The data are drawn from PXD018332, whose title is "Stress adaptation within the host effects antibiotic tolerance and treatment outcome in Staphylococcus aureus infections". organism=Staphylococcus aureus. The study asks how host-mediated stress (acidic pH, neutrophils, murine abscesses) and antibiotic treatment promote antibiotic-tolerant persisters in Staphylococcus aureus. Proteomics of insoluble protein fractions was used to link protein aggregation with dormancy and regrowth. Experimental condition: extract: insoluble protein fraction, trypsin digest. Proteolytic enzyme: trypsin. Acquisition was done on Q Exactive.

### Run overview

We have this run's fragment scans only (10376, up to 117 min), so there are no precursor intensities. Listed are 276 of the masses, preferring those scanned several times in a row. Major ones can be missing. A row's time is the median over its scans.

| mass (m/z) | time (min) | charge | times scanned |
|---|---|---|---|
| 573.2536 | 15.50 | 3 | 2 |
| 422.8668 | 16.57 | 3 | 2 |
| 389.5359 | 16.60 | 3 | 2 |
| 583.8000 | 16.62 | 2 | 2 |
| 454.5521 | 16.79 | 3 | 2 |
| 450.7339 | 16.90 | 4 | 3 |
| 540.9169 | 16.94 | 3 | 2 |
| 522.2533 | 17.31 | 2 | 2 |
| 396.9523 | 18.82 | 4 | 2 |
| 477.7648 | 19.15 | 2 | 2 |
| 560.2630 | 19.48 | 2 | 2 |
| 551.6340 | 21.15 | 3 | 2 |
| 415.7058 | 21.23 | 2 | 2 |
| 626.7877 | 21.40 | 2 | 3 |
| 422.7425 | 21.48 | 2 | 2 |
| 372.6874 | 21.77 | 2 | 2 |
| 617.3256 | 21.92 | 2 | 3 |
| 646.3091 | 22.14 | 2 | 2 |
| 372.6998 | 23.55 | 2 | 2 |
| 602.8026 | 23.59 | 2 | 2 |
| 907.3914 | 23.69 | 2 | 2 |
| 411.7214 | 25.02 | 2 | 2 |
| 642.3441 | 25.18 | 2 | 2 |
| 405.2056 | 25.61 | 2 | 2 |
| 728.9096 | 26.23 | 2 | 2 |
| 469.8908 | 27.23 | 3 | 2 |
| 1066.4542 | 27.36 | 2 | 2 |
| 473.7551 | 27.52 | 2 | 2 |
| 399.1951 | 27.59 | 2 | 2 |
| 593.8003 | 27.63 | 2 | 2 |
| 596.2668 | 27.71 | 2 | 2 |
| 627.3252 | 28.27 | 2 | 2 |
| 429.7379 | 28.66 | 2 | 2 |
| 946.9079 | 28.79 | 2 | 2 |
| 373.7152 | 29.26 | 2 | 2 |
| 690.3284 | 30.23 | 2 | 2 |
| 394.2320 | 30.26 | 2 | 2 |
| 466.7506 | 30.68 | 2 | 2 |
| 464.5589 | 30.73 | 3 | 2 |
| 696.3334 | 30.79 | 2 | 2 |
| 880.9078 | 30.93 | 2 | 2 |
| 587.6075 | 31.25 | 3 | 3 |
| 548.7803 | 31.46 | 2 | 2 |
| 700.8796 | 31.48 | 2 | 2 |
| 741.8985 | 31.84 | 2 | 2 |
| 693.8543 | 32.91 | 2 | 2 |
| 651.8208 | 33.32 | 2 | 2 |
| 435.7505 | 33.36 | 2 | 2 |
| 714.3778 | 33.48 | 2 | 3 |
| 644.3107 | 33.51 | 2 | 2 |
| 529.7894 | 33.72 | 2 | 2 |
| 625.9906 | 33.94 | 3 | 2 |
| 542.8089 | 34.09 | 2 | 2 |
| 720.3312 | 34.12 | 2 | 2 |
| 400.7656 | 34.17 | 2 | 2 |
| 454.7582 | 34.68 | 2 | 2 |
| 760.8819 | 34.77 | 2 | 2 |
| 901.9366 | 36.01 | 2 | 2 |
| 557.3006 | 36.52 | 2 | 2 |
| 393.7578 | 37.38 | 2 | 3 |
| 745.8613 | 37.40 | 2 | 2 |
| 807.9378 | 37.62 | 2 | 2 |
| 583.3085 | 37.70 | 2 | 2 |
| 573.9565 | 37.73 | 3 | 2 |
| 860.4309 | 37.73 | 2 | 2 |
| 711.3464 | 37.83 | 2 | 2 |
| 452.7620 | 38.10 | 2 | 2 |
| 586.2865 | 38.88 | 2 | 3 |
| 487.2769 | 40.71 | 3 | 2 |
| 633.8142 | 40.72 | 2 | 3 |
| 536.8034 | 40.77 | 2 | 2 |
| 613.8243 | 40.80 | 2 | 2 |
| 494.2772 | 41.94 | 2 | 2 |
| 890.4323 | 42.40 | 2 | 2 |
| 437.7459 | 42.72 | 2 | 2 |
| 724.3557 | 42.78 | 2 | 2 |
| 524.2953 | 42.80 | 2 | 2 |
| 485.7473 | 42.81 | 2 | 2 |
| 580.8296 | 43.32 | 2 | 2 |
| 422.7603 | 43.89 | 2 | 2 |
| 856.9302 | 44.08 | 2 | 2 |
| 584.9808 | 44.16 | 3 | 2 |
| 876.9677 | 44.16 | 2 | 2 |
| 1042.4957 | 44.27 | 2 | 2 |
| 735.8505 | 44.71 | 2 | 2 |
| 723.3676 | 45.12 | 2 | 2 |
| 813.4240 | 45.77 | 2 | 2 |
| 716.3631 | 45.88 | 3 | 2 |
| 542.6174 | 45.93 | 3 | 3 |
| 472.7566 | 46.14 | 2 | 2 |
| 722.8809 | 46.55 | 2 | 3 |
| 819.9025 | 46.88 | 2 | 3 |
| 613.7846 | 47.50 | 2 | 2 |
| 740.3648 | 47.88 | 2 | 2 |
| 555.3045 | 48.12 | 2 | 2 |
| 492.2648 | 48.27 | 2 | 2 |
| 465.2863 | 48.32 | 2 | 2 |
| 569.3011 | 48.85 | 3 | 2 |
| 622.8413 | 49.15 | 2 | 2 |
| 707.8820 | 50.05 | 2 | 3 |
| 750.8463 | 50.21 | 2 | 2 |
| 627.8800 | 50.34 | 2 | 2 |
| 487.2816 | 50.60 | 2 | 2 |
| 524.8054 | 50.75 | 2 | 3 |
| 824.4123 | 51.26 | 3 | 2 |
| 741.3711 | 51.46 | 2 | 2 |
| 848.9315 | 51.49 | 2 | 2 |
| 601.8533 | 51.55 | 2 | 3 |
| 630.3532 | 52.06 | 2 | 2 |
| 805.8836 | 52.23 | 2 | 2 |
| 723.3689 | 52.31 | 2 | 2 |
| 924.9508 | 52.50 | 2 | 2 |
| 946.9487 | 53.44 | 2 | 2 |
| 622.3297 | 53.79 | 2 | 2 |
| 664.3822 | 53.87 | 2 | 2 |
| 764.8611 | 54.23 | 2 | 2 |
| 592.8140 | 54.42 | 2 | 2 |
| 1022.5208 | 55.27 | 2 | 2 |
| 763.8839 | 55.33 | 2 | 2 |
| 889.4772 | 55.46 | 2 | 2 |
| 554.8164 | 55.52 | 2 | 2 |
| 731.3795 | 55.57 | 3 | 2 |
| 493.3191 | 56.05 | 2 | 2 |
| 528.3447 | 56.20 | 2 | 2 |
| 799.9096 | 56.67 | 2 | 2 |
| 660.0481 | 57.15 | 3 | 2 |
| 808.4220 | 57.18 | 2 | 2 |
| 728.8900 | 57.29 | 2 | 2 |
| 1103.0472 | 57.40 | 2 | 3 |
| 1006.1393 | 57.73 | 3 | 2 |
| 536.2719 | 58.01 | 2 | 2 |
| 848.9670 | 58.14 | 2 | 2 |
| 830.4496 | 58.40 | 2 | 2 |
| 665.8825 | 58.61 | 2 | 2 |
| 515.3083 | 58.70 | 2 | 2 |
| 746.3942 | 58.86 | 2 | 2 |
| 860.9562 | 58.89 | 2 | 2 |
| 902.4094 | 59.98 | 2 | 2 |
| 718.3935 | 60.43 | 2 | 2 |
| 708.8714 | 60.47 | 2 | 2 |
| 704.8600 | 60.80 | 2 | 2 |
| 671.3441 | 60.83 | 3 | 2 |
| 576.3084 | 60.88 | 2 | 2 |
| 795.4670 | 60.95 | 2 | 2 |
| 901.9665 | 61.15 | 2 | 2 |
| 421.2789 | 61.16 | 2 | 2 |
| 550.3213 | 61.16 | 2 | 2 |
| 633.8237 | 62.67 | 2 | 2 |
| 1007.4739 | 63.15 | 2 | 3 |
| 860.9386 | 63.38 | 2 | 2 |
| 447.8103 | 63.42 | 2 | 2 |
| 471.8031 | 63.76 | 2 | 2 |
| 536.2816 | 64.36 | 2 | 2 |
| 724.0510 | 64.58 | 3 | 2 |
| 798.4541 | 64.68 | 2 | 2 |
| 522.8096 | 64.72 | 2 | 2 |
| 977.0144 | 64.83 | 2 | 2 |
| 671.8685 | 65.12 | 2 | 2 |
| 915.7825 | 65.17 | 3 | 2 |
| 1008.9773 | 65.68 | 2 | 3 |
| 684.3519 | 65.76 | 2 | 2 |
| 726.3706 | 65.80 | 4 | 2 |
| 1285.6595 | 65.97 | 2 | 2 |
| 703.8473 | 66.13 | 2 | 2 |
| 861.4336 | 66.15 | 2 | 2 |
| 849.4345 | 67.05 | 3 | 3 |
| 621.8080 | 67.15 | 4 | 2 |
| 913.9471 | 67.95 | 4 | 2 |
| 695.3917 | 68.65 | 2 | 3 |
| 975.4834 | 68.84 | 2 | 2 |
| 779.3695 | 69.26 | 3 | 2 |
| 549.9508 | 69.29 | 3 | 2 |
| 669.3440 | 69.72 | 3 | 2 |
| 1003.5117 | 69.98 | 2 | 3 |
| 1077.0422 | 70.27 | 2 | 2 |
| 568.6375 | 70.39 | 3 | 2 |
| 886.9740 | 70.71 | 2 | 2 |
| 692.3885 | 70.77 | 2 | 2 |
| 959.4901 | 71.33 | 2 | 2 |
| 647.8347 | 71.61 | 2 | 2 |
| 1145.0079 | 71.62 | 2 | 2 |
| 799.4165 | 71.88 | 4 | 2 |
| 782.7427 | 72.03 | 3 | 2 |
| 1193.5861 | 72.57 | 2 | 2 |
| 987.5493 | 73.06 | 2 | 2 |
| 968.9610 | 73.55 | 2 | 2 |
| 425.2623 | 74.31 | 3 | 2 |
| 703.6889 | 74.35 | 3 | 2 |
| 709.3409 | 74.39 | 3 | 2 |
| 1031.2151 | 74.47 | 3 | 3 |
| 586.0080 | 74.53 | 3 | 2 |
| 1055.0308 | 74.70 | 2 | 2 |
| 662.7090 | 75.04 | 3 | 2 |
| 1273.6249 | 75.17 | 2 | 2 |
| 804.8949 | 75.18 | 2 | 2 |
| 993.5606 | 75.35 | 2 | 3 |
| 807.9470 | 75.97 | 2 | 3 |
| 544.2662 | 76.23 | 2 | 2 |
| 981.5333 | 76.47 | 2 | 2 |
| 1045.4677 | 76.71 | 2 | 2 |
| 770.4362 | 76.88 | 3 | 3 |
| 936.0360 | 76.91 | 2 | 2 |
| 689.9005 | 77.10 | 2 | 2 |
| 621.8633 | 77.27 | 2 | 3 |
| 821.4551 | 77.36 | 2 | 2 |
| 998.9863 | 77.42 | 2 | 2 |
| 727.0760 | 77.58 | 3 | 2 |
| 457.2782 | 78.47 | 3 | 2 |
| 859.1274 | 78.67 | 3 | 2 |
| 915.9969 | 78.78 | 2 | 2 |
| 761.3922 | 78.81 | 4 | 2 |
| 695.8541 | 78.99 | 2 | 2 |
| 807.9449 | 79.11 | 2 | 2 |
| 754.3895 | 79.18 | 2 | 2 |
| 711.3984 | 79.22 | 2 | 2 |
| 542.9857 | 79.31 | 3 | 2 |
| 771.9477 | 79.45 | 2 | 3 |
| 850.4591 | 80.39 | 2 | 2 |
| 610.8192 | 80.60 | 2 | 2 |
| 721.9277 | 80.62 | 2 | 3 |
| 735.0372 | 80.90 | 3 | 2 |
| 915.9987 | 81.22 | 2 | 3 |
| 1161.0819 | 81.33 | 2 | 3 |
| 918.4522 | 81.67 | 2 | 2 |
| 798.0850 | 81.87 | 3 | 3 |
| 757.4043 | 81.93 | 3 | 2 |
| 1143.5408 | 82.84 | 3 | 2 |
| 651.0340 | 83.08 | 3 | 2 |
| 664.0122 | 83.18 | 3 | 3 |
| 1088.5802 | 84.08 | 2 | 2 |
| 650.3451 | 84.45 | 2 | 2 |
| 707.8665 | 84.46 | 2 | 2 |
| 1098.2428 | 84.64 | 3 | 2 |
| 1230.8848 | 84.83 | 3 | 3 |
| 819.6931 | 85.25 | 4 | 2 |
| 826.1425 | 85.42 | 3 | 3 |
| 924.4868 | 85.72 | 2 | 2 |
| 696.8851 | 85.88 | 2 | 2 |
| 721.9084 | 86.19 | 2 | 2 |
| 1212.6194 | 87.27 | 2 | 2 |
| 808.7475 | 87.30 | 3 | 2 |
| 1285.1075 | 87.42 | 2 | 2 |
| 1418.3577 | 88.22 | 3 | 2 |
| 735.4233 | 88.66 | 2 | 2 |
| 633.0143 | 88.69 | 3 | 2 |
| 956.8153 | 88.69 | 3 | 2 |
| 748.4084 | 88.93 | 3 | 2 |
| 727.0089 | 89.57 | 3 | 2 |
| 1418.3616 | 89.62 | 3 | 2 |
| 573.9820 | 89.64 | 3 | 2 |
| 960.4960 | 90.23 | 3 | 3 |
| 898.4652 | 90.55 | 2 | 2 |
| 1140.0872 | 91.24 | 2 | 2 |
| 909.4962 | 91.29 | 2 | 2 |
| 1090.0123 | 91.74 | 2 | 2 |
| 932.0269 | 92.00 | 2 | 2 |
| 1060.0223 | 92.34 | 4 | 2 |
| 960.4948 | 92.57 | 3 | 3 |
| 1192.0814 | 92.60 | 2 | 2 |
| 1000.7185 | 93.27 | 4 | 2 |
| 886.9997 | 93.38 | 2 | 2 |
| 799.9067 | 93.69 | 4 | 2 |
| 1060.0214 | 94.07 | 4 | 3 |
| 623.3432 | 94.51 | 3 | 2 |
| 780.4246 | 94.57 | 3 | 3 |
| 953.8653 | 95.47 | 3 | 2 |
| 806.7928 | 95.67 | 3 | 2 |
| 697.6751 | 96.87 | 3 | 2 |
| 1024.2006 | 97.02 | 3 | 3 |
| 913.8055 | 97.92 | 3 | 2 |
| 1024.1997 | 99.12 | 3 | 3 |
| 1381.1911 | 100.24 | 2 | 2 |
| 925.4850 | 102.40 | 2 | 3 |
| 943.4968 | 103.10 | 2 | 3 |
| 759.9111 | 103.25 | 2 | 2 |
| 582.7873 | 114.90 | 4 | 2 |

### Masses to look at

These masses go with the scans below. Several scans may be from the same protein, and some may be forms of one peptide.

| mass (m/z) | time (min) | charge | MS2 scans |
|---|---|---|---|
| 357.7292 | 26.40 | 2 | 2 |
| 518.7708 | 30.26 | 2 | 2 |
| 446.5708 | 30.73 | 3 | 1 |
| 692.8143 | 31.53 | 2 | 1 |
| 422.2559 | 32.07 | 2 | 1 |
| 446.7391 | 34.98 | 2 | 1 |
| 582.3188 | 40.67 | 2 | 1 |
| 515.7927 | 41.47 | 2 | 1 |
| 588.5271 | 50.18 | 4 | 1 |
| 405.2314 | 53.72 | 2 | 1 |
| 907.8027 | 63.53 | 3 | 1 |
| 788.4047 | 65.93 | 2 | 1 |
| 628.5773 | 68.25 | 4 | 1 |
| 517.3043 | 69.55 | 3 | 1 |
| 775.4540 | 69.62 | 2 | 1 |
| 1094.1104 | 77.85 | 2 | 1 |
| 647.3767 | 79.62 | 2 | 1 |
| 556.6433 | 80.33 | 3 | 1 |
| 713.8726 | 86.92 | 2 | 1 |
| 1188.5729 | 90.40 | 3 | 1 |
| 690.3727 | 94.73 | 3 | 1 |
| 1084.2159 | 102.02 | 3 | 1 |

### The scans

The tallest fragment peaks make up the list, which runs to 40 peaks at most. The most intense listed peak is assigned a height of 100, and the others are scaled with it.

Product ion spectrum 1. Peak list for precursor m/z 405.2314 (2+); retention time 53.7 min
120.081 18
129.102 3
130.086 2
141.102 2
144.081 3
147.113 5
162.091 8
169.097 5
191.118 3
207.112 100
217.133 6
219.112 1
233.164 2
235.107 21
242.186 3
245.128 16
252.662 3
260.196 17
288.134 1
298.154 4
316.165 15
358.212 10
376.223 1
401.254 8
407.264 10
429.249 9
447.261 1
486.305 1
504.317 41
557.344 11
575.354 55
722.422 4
Peak assignments: 147.113: y1; 260.196: y2; 407.264: y3; 504.317: y4; 252.662: y4 2+; 575.354: y5; 722.422: y6; 235.107: b2; 129.102: y1-H2O; 130.086: y1-NH3; 242.186: y2-H2O; 486.305: y4-H2O; 288.134: b3-H2O; 207.112: a2; 141.102: int. AP-CO; 169.097: int. AP; 191.118: int. FA-CO; 217.133: int. PF-CO; 219.112: int. FA; 245.128: int. PF; 316.165: int. FAP; 358.212: int. PFL; 429.249: int. APFL; 120.081: immonium F
Match: SFAPFLK - 99%
Protein: Mannitol-1-phosphate 5-dehydrogenase (mtlD, P63955)

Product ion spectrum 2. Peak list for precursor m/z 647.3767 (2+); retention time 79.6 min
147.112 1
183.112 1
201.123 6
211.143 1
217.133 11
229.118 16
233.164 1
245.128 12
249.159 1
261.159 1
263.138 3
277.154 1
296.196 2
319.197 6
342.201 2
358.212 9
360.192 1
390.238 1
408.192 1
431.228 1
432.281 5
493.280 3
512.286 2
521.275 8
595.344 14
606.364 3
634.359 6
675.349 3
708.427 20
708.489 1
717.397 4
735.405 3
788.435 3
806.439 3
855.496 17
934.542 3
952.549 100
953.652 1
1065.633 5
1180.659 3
Peak assignments: 147.112: y1; 319.197: y3; 432.281: y4; 595.344: y5; 708.427: y6; 855.496: y7; 952.549: y8; 1065.633: y9; 1180.659: y10; 229.118: b2; 342.201: b3; 934.542: y8-H2O; 201.123: a2; 211.143: int. IP; 217.133: int. PF-CO; 233.164: int. FI-CO; 245.128: int. PF; 249.159: int. IY-CO; 261.159: int. FI; 277.154: int. IY; 358.212: int. IPF; 390.238: int. IYL; 521.275: int. PFIY; 634.359: int. PFIYL; 735.405: int. PFIYLT
Match: LDIPFIYLTAK - 99%
Protein: Response regulator SaeR (saeR, Q99VR7)

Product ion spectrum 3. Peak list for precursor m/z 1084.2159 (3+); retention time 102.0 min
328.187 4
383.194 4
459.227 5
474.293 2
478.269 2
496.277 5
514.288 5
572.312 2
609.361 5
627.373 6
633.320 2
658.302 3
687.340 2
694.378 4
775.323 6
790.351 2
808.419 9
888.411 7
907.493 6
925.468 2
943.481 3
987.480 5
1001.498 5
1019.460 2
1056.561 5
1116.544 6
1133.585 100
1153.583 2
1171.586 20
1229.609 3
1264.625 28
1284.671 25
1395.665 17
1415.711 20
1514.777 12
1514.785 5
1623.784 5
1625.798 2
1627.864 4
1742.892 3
Peak assignments: 474.293: y4; 694.378: y6; 808.419: y7; 907.493: y8; 1133.585: y10; 1264.625: y11; 1395.665: y12; 1623.784: y14; 514.288: b5; 627.373: b6; 943.481: b9; 1056.561: b10; 1171.586: b11; 1284.671: b12; 1415.711: b13; 1514.777: b14; 1627.864: b15; 1742.892: b16; 383.194: b4-H2O; 496.277: b5-H2O; 609.361: b6-H2O; 925.468: b9-H2O; 1153.583: b11-H2O; 328.187: int. VLD; 459.227: int. DIMV
Match: EAISLLSNDIDIMVLDIMMPEVNGYDIVK - 99%
Protein: Response regulator SaeR (saeR, Q99VR7)

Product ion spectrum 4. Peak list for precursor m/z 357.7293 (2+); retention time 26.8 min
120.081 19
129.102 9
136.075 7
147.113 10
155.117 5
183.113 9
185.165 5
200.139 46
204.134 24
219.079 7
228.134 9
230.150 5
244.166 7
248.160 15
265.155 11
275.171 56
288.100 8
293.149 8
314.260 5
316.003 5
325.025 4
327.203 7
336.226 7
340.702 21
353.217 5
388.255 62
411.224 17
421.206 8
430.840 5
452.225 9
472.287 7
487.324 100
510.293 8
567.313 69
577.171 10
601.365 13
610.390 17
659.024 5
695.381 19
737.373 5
Peak assignments: 147.113: y1; 204.134: y2; 275.171: y3; 388.255: y4; 487.324: y5; 244.166: y5 2+; 228.134: b2; 327.203: b3; 129.102: y1-H2O; 200.139: a2
Match: NIVLAGK - 98%
Protein: FMN-binding glutamate synthase family protein (GQX37_11550, A0A850G0I0)

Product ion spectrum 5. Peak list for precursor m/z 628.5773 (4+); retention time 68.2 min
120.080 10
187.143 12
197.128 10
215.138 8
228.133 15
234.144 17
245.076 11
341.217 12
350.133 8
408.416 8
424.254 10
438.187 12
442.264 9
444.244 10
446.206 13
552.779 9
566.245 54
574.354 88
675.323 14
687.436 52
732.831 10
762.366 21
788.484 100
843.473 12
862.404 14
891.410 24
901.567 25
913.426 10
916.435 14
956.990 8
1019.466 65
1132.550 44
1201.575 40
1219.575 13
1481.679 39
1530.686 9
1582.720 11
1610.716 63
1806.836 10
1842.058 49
Peak assignments: 234.144: y2; 574.354: y5; 687.436: y6; 788.484: y7; 901.567: y8; 438.187: b3; 566.245: b4; 762.366: b6; 891.410: b7; 446.206: b7 2+; 1019.466: b8; 1132.550: b9; 1219.575: b10; 1481.679: b12; 1610.716: b13; 862.404: b14 2+; 444.244: y4-NH3; 1201.575: b10-H2O; 732.831: b12-NH3 2+; 1806.836: b15-H2O; 1582.720: a13; 187.143: int. LT-CO; 197.128: int. PV; 215.138: int. LT; 228.133: int. IN; 245.076: int. DE; 341.217: int. LIN; 350.133: int. SFD; 442.264: int. TLIN; 120.080: immonium F
Match: YHHQPVEQLSFDELTLINLSK - 99%
Protein: Response regulator SaeR (saeR, Q99VR7)

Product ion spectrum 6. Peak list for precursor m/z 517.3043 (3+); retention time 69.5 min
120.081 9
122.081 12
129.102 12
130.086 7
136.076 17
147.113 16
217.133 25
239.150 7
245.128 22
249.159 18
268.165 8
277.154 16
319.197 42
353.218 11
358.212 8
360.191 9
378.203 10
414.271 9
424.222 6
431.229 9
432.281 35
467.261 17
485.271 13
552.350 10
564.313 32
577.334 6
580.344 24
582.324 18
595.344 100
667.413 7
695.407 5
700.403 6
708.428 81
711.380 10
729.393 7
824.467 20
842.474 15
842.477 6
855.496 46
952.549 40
Compared with scan 2, this peptide measures about 256.15 Da heavier. Shared peaks include that scan's y1, y3, y4, y5, y6, y7 and y8. Moved by the same mass: that scan's b2 to 485.271 (b4 here).
Peak assignments: 147.113: y1; 319.197: y3; 432.281: y4; 595.344: y5; 708.428: y6; 855.496: y7; 952.549: y8; 485.271: b4; 695.407: b6; 842.477: b7; 129.102: y1-H2O; 130.086: y1-NH3; 414.271: y4-H2O; 577.334: y5-H2O; 582.324: y10-NH3 2+; 239.150: b2-H2O; 120.081: b2-H2O 2+; 353.218: b3-NH3; 467.261: b4-H2O; 580.344: b5-H2O; 824.467: b7-H2O; 667.413: a6; 217.133: int. PF-CO; 245.128: int. PF; 249.159: int. IY-CO; 277.154: int. IY; 358.212: int. IPF; 360.191: int. YLT-H2O; 378.203: int. YLT; 424.222: int. FIY; 136.076: immonium Y
Match: QKLDIPFIYLTAK - 99%
Protein: Response regulator SaeR (saeR, Q99VR7)

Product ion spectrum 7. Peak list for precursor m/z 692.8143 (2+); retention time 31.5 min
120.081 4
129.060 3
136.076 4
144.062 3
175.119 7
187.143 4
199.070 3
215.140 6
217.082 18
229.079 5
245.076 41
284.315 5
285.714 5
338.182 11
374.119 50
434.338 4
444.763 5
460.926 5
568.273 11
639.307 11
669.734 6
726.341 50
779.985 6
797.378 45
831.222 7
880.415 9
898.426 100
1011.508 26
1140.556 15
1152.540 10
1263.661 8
Peak assignments: 175.119: y1; 338.182: y2; 568.273: y4; 639.307: y5; 726.341: y6; 797.378: y7; 898.426: y8; 1011.508: y9; 1140.556: y10; 245.076: b2; 374.119: b3; 880.415: y8-H2O; 217.082: a2; 187.143: int. IT-CO; 215.140: int. IT; 136.076: immonium Y
Match: DEEITASATEYR - 99%
Protein: N-acetyldiaminopimelate deacetylase (yxeP_6, A0A380E3L5)

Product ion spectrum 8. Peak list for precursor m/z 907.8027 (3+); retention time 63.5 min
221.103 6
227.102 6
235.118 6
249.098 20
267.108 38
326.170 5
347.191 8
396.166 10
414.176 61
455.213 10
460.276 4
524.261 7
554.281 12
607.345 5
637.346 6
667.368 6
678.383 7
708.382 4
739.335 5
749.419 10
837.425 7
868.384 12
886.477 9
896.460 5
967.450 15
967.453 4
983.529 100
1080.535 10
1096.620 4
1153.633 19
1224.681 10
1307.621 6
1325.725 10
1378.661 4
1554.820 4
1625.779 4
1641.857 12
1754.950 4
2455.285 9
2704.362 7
Peak assignments: 347.191: y3; 460.276: y4; 607.345: y5; 678.383: y6; 749.419: y7; 886.477: y8; 983.529: y9; 1096.620: y10; 1153.633: y11; 1224.681: y12; 1325.725: y13; 1554.820: y16; 1641.857: y17; 1754.950: y18; 2455.285: y24; 267.108: b2; 414.176: b3; 739.335: b6; 868.384: b7; 967.453: b8; 1080.535: b9; 1625.779: b16; 249.098: b2-H2O; 396.166: b3-H2O; 1307.621: b12-H2O; 1378.661: b13-H2O; 227.102: int. PE; 235.118: int. PH; 326.170: int. PEV; 455.213: int. PEVE; 524.261: int. PHAAF; 554.281: int. PEVEV; 637.346: int. PHAAFI; 667.368: int. PEVEVI
Match: EHFPEVEVISGTATAGIPHAAFIAEK - 99%
Protein: Orotate phosphoribosyltransferase (pyrE, P65916)

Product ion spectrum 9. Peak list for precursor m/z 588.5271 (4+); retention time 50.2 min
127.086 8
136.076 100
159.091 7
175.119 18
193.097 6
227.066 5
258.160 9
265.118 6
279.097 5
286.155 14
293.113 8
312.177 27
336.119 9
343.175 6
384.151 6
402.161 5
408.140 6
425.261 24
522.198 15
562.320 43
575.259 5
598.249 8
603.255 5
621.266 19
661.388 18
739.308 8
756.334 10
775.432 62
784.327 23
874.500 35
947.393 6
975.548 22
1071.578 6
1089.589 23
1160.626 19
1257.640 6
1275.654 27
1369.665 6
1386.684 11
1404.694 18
Peak assignments: 175.119: y1; 312.177: y2; 425.261: y3; 562.320: y4; 661.388: y5; 775.432: y6; 874.500: y7; 975.548: y8; 1089.589: y9; 1160.626: y10; 1275.654: y11; 1404.694: y12; 286.155: b2; 343.175: b3; 621.266: b5; 784.327: b6; 947.393: b7; 1071.578: y9-H2O; 1257.640: y11-H2O; 1386.684: y12-H2O; 603.255: b5-H2O; 258.160: a2; 756.334: a6; 265.118: int. YE-CO; 279.097: int. YD; 293.113: int. YE; 336.119: int. GYD; 402.161: int. DANT; 408.140: int. YED; 522.198: int. WGYD; 136.076: immonium Y; 159.091: immonium W
Match: VWGYDYYEDANTVNVHIHR - 99%
Protein: Response regulator SaeR (saeR, Q99VR7)

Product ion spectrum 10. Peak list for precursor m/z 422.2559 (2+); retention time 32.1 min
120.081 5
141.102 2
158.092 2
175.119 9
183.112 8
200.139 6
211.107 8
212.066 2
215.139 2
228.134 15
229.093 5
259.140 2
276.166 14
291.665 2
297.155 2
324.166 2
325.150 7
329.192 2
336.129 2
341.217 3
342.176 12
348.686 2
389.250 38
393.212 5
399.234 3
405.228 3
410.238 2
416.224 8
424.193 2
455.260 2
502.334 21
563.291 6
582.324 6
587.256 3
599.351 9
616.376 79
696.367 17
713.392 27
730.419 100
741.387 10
Peak assignments: 175.119: y1; 276.166: y2; 389.250: y3; 502.334: y4; 616.376: y5; 730.419: y6; 228.134: b2; 342.176: b3; 455.260: b4; 158.092: y1-NH3; 259.140: y2-NH3; 599.351: y5-NH3; 713.392: y6-NH3; 211.107: b2-NH3; 324.166: b3-H2O; 325.150: b3-NH3; 200.139: a2; 215.139: int. LT; 229.093: int. NN; 341.217: int. NLL
Match: INNLLTR - 99%
Protein: Response regulator SaeR (saeR, Q99VR7)

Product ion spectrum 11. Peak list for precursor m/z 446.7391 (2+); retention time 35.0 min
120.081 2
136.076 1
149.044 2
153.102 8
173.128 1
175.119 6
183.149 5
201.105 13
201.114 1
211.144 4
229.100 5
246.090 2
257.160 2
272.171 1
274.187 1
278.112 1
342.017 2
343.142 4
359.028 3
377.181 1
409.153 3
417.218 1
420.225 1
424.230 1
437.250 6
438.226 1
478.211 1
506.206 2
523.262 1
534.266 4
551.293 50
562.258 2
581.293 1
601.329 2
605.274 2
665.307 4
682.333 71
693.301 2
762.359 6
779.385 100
Peak assignments: 175.119: y1; 274.187: y2; 437.250: y3; 551.293: y4; 682.333: y5; 779.385: y6; 211.144: b2; 257.160: y2-NH3; 420.225: y3-NH3; 534.266: y4-NH3; 665.307: y5-NH3; 762.359: y6-NH3; 183.149: a2; 438.226: precursor-NH3 2+; 201.105: int. PM-CO; 229.100: int. PM; 246.090: int. MN; 278.112: int. NY; 343.142: int. PMN; 377.181: int. NYV; 409.153: int. MNY; 506.206: int. PMNY; 605.274: int. PMNYV; 136.076: immonium Y
Match: LPMNYVR - 99%
Protein: Orotate phosphoribosyltransferase (pyrE, P65916)

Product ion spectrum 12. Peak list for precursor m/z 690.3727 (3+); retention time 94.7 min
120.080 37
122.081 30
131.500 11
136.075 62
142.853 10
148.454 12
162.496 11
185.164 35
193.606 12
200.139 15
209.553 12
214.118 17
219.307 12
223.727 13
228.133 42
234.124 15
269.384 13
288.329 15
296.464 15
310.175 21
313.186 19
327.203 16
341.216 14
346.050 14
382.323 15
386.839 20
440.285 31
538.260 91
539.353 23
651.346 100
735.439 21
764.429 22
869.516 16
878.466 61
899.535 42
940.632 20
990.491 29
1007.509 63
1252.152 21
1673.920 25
Peak assignments: 310.175: y2; 538.260: y4; 651.346: y5; 764.429: y6; 878.466: y7; 1007.509: y8; 440.285: b4; 539.353: b5; 899.535: b8; 990.491: y8-NH3; 735.439: b7-NH3; 185.164: a2; 200.139: int. IN-CO; 214.118: int. NV; 228.133: int. IN; 313.186: int. NVV; 327.203: int. INV; 341.216: int. LIN; 120.080: immonium F; 136.075: immonium Y
Match: VLINVVNFYENLLNNYK - 99%
Protein: N-acetyldiaminopimelate deacetylase (yxeP_6, A0A380E3L5)

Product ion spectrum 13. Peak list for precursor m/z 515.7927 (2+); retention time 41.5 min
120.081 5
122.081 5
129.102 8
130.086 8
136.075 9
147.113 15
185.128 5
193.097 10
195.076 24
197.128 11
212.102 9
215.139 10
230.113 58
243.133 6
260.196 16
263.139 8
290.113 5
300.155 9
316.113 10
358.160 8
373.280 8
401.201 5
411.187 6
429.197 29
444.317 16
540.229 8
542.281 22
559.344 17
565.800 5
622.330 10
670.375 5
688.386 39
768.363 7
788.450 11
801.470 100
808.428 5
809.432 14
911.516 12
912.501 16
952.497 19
Peak assignments: 147.113: y1; 260.196: y2; 373.280: y3; 444.317: y4; 559.344: y5; 688.386: y6; 801.470: y7; 230.113: b2; 129.102: y1-H2O; 130.086: y1-NH3; 670.375: y6-H2O; 911.516: y8-H2O; 912.501: y8-NH3; 212.102: b2-H2O; 185.128: int. AL; 215.139: int. IE-CO; 243.133: int. IE; 300.155: int. DAL; 316.113: int. EDA; 358.160: int. IED; 429.197: int. IEDA
Match: TQIEDALIK - 99%
Protein: N-acetyldiaminopimelate deacetylase (yxeP_6, A0A380E3L5)

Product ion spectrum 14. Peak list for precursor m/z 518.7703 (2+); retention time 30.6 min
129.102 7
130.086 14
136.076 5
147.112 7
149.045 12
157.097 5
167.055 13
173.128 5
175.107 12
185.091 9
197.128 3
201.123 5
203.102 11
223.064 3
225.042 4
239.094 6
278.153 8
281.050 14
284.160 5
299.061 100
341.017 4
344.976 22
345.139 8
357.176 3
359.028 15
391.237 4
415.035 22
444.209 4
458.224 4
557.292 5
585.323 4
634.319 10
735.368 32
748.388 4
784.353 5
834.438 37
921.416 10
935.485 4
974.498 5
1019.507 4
Peak assignments: 147.112: y1; 278.153: y2; 391.237: y3; 634.319: y5; 735.368: y6; 834.438: y7; 935.485: y8; 203.102: b2; 129.102: y1-H2O; 130.086: y1-NH3; 185.091: b2-H2O; 284.160: b3-H2O; 175.107: a2; 345.139: int. TNE; 357.176: int. NEI; 444.209: int. VTNE; 458.224: int. TNEI
Match: TTVTNEIMK - 99%
Protein: Uridine kinase (udk, P67410)

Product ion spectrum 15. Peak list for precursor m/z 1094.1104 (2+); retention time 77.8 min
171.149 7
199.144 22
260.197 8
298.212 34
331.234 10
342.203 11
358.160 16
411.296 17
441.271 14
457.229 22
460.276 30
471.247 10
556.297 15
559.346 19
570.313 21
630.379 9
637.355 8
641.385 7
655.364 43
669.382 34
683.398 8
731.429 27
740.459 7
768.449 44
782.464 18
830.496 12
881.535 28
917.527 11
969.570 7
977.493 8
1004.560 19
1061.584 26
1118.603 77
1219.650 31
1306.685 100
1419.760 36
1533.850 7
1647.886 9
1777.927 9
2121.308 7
Peak assignments: 260.197: y2; 331.234: y3; 460.276: y4; 559.346: y5; 630.379: y6; 731.429: y7; 830.496: y8; 917.527: y9; 1004.560: y10; 1061.584: y11; 1118.603: y12; 1219.650: y13; 1306.685: y14; 1419.760: y15; 1647.886: y17; 199.144: b2; 298.212: b3; 411.296: b4; 655.364: b6; 768.449: b7; 881.535: b8; 637.355: b6-H2O; 171.149: a2; 740.459: a7; 342.203: int. VIE; 358.160: int. IED; 441.271: int. VVIE; 457.229: int. VIED; 471.247: int. IEDL
Match: VVVIEDLISTGGSSVTAVEALK - 99%
Protein: Orotate phosphoribosyltransferase (pyrE, P65916)

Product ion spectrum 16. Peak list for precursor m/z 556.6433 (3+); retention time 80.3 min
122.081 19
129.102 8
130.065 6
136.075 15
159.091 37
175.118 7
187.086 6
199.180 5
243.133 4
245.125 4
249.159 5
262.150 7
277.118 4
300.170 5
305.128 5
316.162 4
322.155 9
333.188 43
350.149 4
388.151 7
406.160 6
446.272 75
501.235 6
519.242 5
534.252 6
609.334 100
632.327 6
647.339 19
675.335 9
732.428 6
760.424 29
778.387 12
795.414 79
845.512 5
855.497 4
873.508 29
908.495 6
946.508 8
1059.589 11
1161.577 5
Peak assignments: 175.118: y1; 262.150: y2; 333.188: y3; 446.272: y4; 609.334: y5; 795.414: y6; 908.495: y7; 647.339: b5; 760.424: b6; 873.508: b7; 1059.589: b8; 245.125: y2-NH3; 316.162: y3-NH3; 778.387: y6-NH3; 855.497: b7-H2O; 732.428: a6; 845.512: a7; 243.133: int. EL; 277.118: int. EF; 300.170: int. LW; 322.155: int. WY-CO; 350.149: int. WY; 388.151: int. EFE-H2O; 406.160: int. EFE; 519.242: int. EFEL; 534.252: int. KEFE; 136.075: immonium Y; 159.091: immonium W
Match: IKEFELLWYLASR - 99%
Protein: Response regulator SaeR (saeR, Q99VR7)

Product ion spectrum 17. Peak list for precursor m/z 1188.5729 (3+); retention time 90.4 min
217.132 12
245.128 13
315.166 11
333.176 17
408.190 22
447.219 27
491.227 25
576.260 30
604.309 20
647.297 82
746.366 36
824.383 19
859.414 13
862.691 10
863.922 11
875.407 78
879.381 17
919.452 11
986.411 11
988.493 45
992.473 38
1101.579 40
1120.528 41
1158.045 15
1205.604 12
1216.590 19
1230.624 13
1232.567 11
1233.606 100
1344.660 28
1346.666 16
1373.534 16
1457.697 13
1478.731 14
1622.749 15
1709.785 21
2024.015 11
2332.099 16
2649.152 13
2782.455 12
Peak assignments: 333.176: y3; 447.219: y4; 576.260: y5; 647.297: y6; 746.366: y7; 875.407: y8; 988.493: y9; 1101.579: y10; 1230.624: y11; 1344.660: y12; 1622.749: y14; 1709.785: y15; 315.166: b3; 879.381: b8; 992.473: b9; 1120.528: b10; 1233.606: b11; 1216.590: b11-NH3; 919.452: b16-NH3 2+; 217.132: int. PF-CO; 245.128: int. PF; 408.190: int. PFY
Match: KADDTFSNIQLPFYTLSDYNELIEVAENEGK - 99%
Protein: Orotate phosphoribosyltransferase (pyrE, P65916)

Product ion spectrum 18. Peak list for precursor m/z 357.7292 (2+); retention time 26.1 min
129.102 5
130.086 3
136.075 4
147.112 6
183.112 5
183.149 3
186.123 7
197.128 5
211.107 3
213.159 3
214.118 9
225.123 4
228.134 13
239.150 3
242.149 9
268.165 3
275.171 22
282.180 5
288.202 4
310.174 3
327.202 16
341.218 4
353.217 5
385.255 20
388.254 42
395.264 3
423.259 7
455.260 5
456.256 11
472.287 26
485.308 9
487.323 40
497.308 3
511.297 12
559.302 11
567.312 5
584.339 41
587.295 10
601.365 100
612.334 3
The same precursor as scan 4. The peaks in common include that scan's b2, b3, y1, y3, y4 and y5.
Peak assignments: 147.112: y1; 275.171: y3; 388.254: y4; 487.323: y5; 228.134: b2; 327.202: b3; 129.102: y1-H2O; 130.086: y1-NH3; 186.123: y2-H2O; 211.107: b2-NH3; 310.174: b3-NH3; 423.259: b4-NH3; 242.149: int. LAG; 341.218: int. VLAG
Match: NIVLAGK - 85%
Protein: FMN-binding glutamate synthase family protein (GQX37_11550, A0A850G0I0)

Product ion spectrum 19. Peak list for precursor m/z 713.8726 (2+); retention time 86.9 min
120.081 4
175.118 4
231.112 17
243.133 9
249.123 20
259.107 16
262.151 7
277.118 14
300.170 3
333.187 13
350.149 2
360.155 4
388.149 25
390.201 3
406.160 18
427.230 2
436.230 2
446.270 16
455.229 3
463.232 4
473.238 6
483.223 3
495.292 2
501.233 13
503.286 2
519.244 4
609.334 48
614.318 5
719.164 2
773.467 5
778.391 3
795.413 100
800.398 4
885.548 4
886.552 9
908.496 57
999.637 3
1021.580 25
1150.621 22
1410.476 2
Relative to scan 16, the neutral mass is about 241.18 Da lighter. Recurring here: scan 16's y1, y2, y3, y4, y5, y6 and y7. Moved by the same mass: that scan's b5 to 406.160 (b3 here), b6 to 519.244 (b4 here).
Peak assignments: 175.118: y1; 262.151: y2; 333.187: y3; 446.270: y4; 609.334: y5; 795.413: y6; 908.496: y7; 1021.580: y8; 1150.621: y9; 277.118: b2; 406.160: b3; 519.244: b4; 778.391: y6-NH3; 259.107: b2-H2O; 388.149: b3-H2O; 501.233: b4-H2O; 614.318: b5-H2O; 800.398: b6-H2O; 249.123: a2; 243.133: int. EL; 300.170: int. LW; 350.149: int. WY; 390.201: int. FEL; 463.232: int. LWY; 503.286: int. FELL; 120.081: immonium F
Match: EFELLWYLASR - 99%
Protein: Response regulator SaeR (saeR, Q99VR7)

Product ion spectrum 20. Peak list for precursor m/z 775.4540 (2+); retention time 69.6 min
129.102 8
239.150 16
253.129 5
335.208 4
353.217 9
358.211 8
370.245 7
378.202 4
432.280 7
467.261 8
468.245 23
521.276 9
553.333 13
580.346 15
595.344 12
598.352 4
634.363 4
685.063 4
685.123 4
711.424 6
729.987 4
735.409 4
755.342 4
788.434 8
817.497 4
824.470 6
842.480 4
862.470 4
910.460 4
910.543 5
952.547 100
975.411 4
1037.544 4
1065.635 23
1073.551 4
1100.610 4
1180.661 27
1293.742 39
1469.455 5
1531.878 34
The same neutral mass as scan 6, in a different charge state and at about the same time. Shared peaks include scan 6's b7, y4, y5 and y8.
Peak assignments: 432.280: y4; 595.344: y5; 952.547: y8; 1065.635: y9; 1180.661: y10; 1293.742: y11; 711.424: y12 2+; 370.245: b3; 598.352: b5; 842.480: b7; 129.102: y1-H2O; 239.150: b2-H2O; 353.217: b3-NH3; 467.261: b4-H2O; 468.245: b4-NH3; 580.346: b5-H2O; 824.470: b7-H2O; 1100.610: b9-H2O; 358.211: int. IPF; 378.202: int. YLT; 521.276: int. PFIY; 634.363: int. PFIYL; 735.409: int. PFIYLT
Match: QKLDIPFIYLTAK - 99%
Protein: Response regulator SaeR (saeR, Q99VR7)

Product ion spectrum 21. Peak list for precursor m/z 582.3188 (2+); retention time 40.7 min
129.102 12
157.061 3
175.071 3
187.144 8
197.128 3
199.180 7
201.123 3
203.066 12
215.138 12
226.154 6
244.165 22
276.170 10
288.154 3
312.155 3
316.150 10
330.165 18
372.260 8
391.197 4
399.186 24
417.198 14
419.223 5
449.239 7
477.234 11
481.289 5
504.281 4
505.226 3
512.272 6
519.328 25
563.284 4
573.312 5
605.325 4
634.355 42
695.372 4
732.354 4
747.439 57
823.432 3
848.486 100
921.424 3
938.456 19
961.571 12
Peak assignments: 244.165: y2; 372.260: y3; 519.328: y4; 634.355: y5; 747.439: y6; 848.486: y7; 961.571: y8; 481.289: y8 2+; 203.066: b2; 316.150: b3; 417.198: b4; 129.102: y1-H2O; 226.154: y2-H2O; 399.186: b4-H2O; 512.272: b5-H2O; 175.071: a2; 288.154: a3; 573.312: precursor-H2O 2+; 187.144: int. IT-CO; 197.128: int. IT-H2O; 215.138: int. IT; 276.170: int. FK; 312.155: int. DIT-H2O; 330.165: int. DIT; 391.197: int. DFK; 477.234: int. TIDF; 504.281: int. IDFK
Match: SDITIDFKPK - 99%
Protein: Uridine kinase (udk, P67410)

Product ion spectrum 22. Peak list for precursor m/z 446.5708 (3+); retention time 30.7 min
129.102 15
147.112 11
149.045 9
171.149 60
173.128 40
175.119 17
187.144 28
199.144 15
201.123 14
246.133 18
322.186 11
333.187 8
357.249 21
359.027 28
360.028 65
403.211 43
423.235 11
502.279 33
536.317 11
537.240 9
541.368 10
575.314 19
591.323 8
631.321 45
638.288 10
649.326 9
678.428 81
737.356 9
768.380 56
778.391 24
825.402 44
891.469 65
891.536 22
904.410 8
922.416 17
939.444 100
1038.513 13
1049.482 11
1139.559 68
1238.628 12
Peak assignments: 175.119: y1; 403.211: y3; 502.279: y4; 631.321: y5; 768.380: y6; 825.402: y7; 939.444: y8; 1038.513: y9; 1139.559: y10; 1238.628: y11; 199.144: b2; 922.416: y8-NH3; 171.149: a2; 173.128: int. VT-CO; 201.123: int. VT
Match: VVTVNGHEVPMR - 99%
Protein: Response regulator SaeR (saeR, Q99VR7)

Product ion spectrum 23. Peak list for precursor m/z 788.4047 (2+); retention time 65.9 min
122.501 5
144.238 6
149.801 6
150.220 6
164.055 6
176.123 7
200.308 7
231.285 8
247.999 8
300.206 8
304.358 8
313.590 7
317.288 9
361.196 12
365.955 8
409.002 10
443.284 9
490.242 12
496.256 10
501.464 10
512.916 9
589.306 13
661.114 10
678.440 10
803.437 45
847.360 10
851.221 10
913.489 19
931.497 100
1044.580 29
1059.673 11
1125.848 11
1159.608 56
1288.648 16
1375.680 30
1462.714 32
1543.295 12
Peak assignments: 361.196: y2; 490.242: y3; 589.306: y4; 803.437: y6; 931.497: y7; 1044.580: y8; 1159.608: y9; 1288.648: y10; 1375.680: y11; 1462.714: y12; 913.489: y7-H2O
Match: ISSEDIQTLVEWR - 99%
Protein: Orotate phosphoribosyltransferase (pyrE, P65916)

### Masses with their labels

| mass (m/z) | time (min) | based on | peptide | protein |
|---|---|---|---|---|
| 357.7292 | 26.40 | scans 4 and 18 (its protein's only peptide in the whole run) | NIVLAGK | FMN-binding glutamate synthase family protein (A0A850G0I0) (rests on one peptide) |
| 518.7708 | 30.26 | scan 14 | TTVTNEIMK | udk |
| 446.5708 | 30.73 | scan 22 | VVTVNGHEVPMR | saeR |
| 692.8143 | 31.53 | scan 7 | DEEITASATEYR | N-acetyldiaminopimelate deacetylase (A0A380E3L5) |
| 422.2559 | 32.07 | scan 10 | INNLLTR | saeR |
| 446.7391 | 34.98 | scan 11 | LPMNYVR | pyrE |
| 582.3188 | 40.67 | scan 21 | SDITIDFKPK | udk |
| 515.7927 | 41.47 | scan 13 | TQIEDALIK | N-acetyldiaminopimelate deacetylase (A0A380E3L5) |
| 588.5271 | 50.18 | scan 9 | VWGYDYYEDANTVNVHIHR | saeR |
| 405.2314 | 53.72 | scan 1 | SFAPFLK | mtlD |
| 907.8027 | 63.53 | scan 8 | EHFPEVEVISGTATAGIPHAAFIAEK | pyrE |
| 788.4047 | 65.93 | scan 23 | ISSEDIQTLVEWR | pyrE |
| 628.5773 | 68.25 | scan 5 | YHHQPVEQLSFDELTLINLSK | saeR |
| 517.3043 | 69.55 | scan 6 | QKLDIPFIYLTAK | saeR |
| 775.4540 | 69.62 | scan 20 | QKLDIPFIYLTAK | saeR |
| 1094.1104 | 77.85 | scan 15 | VVVIEDLISTGGSSVTAVEALK | pyrE |
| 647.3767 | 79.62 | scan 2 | LDIPFIYLTAK | saeR |
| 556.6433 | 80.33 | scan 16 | IKEFELLWYLASR | saeR |
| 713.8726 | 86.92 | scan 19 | EFELLWYLASR | saeR |
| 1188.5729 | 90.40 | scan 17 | KADDTFSNIQLPFYTLSDYNELIEVAENEGK | pyrE |
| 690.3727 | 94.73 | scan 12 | VLINVVNFYENLLNNYK | N-acetyldiaminopimelate deacetylase (A0A380E3L5) |
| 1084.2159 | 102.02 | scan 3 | EAISLLSNDIDIMVLDIMMPEVNGYDIVK | saeR |

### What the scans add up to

- Scans 2, 3, 5, 6, 9, 10, 16, 19, 20 and 22: 9 peptides of Response regulator SaeR (saeR, Q99VR7). These scans cover residues 36-64, 69-81, 112-118, 122-167 and 181-199 of its 228 residues.
- Scans 7, 12 and 13: 3 peptides of N-acetyldiaminopimelate deacetylase (yxeP_6, A0A380E3L5). These scans cover residues 4-15, 134-142 and 199-215 of its 217 residues.
- Scans 8, 11, 15, 17 and 23: 5 peptides of Orotate phosphoribosyltransferase (pyrE, P65916). These scans cover residues 60-85, 88-94, 116-137 and 156-199 of its 203 residues.
- Scans 14 and 21: 2 peptides of Uridine kinase (udk, P67410). These scans cover residues 18-26 and 95-104 of its 207 residues.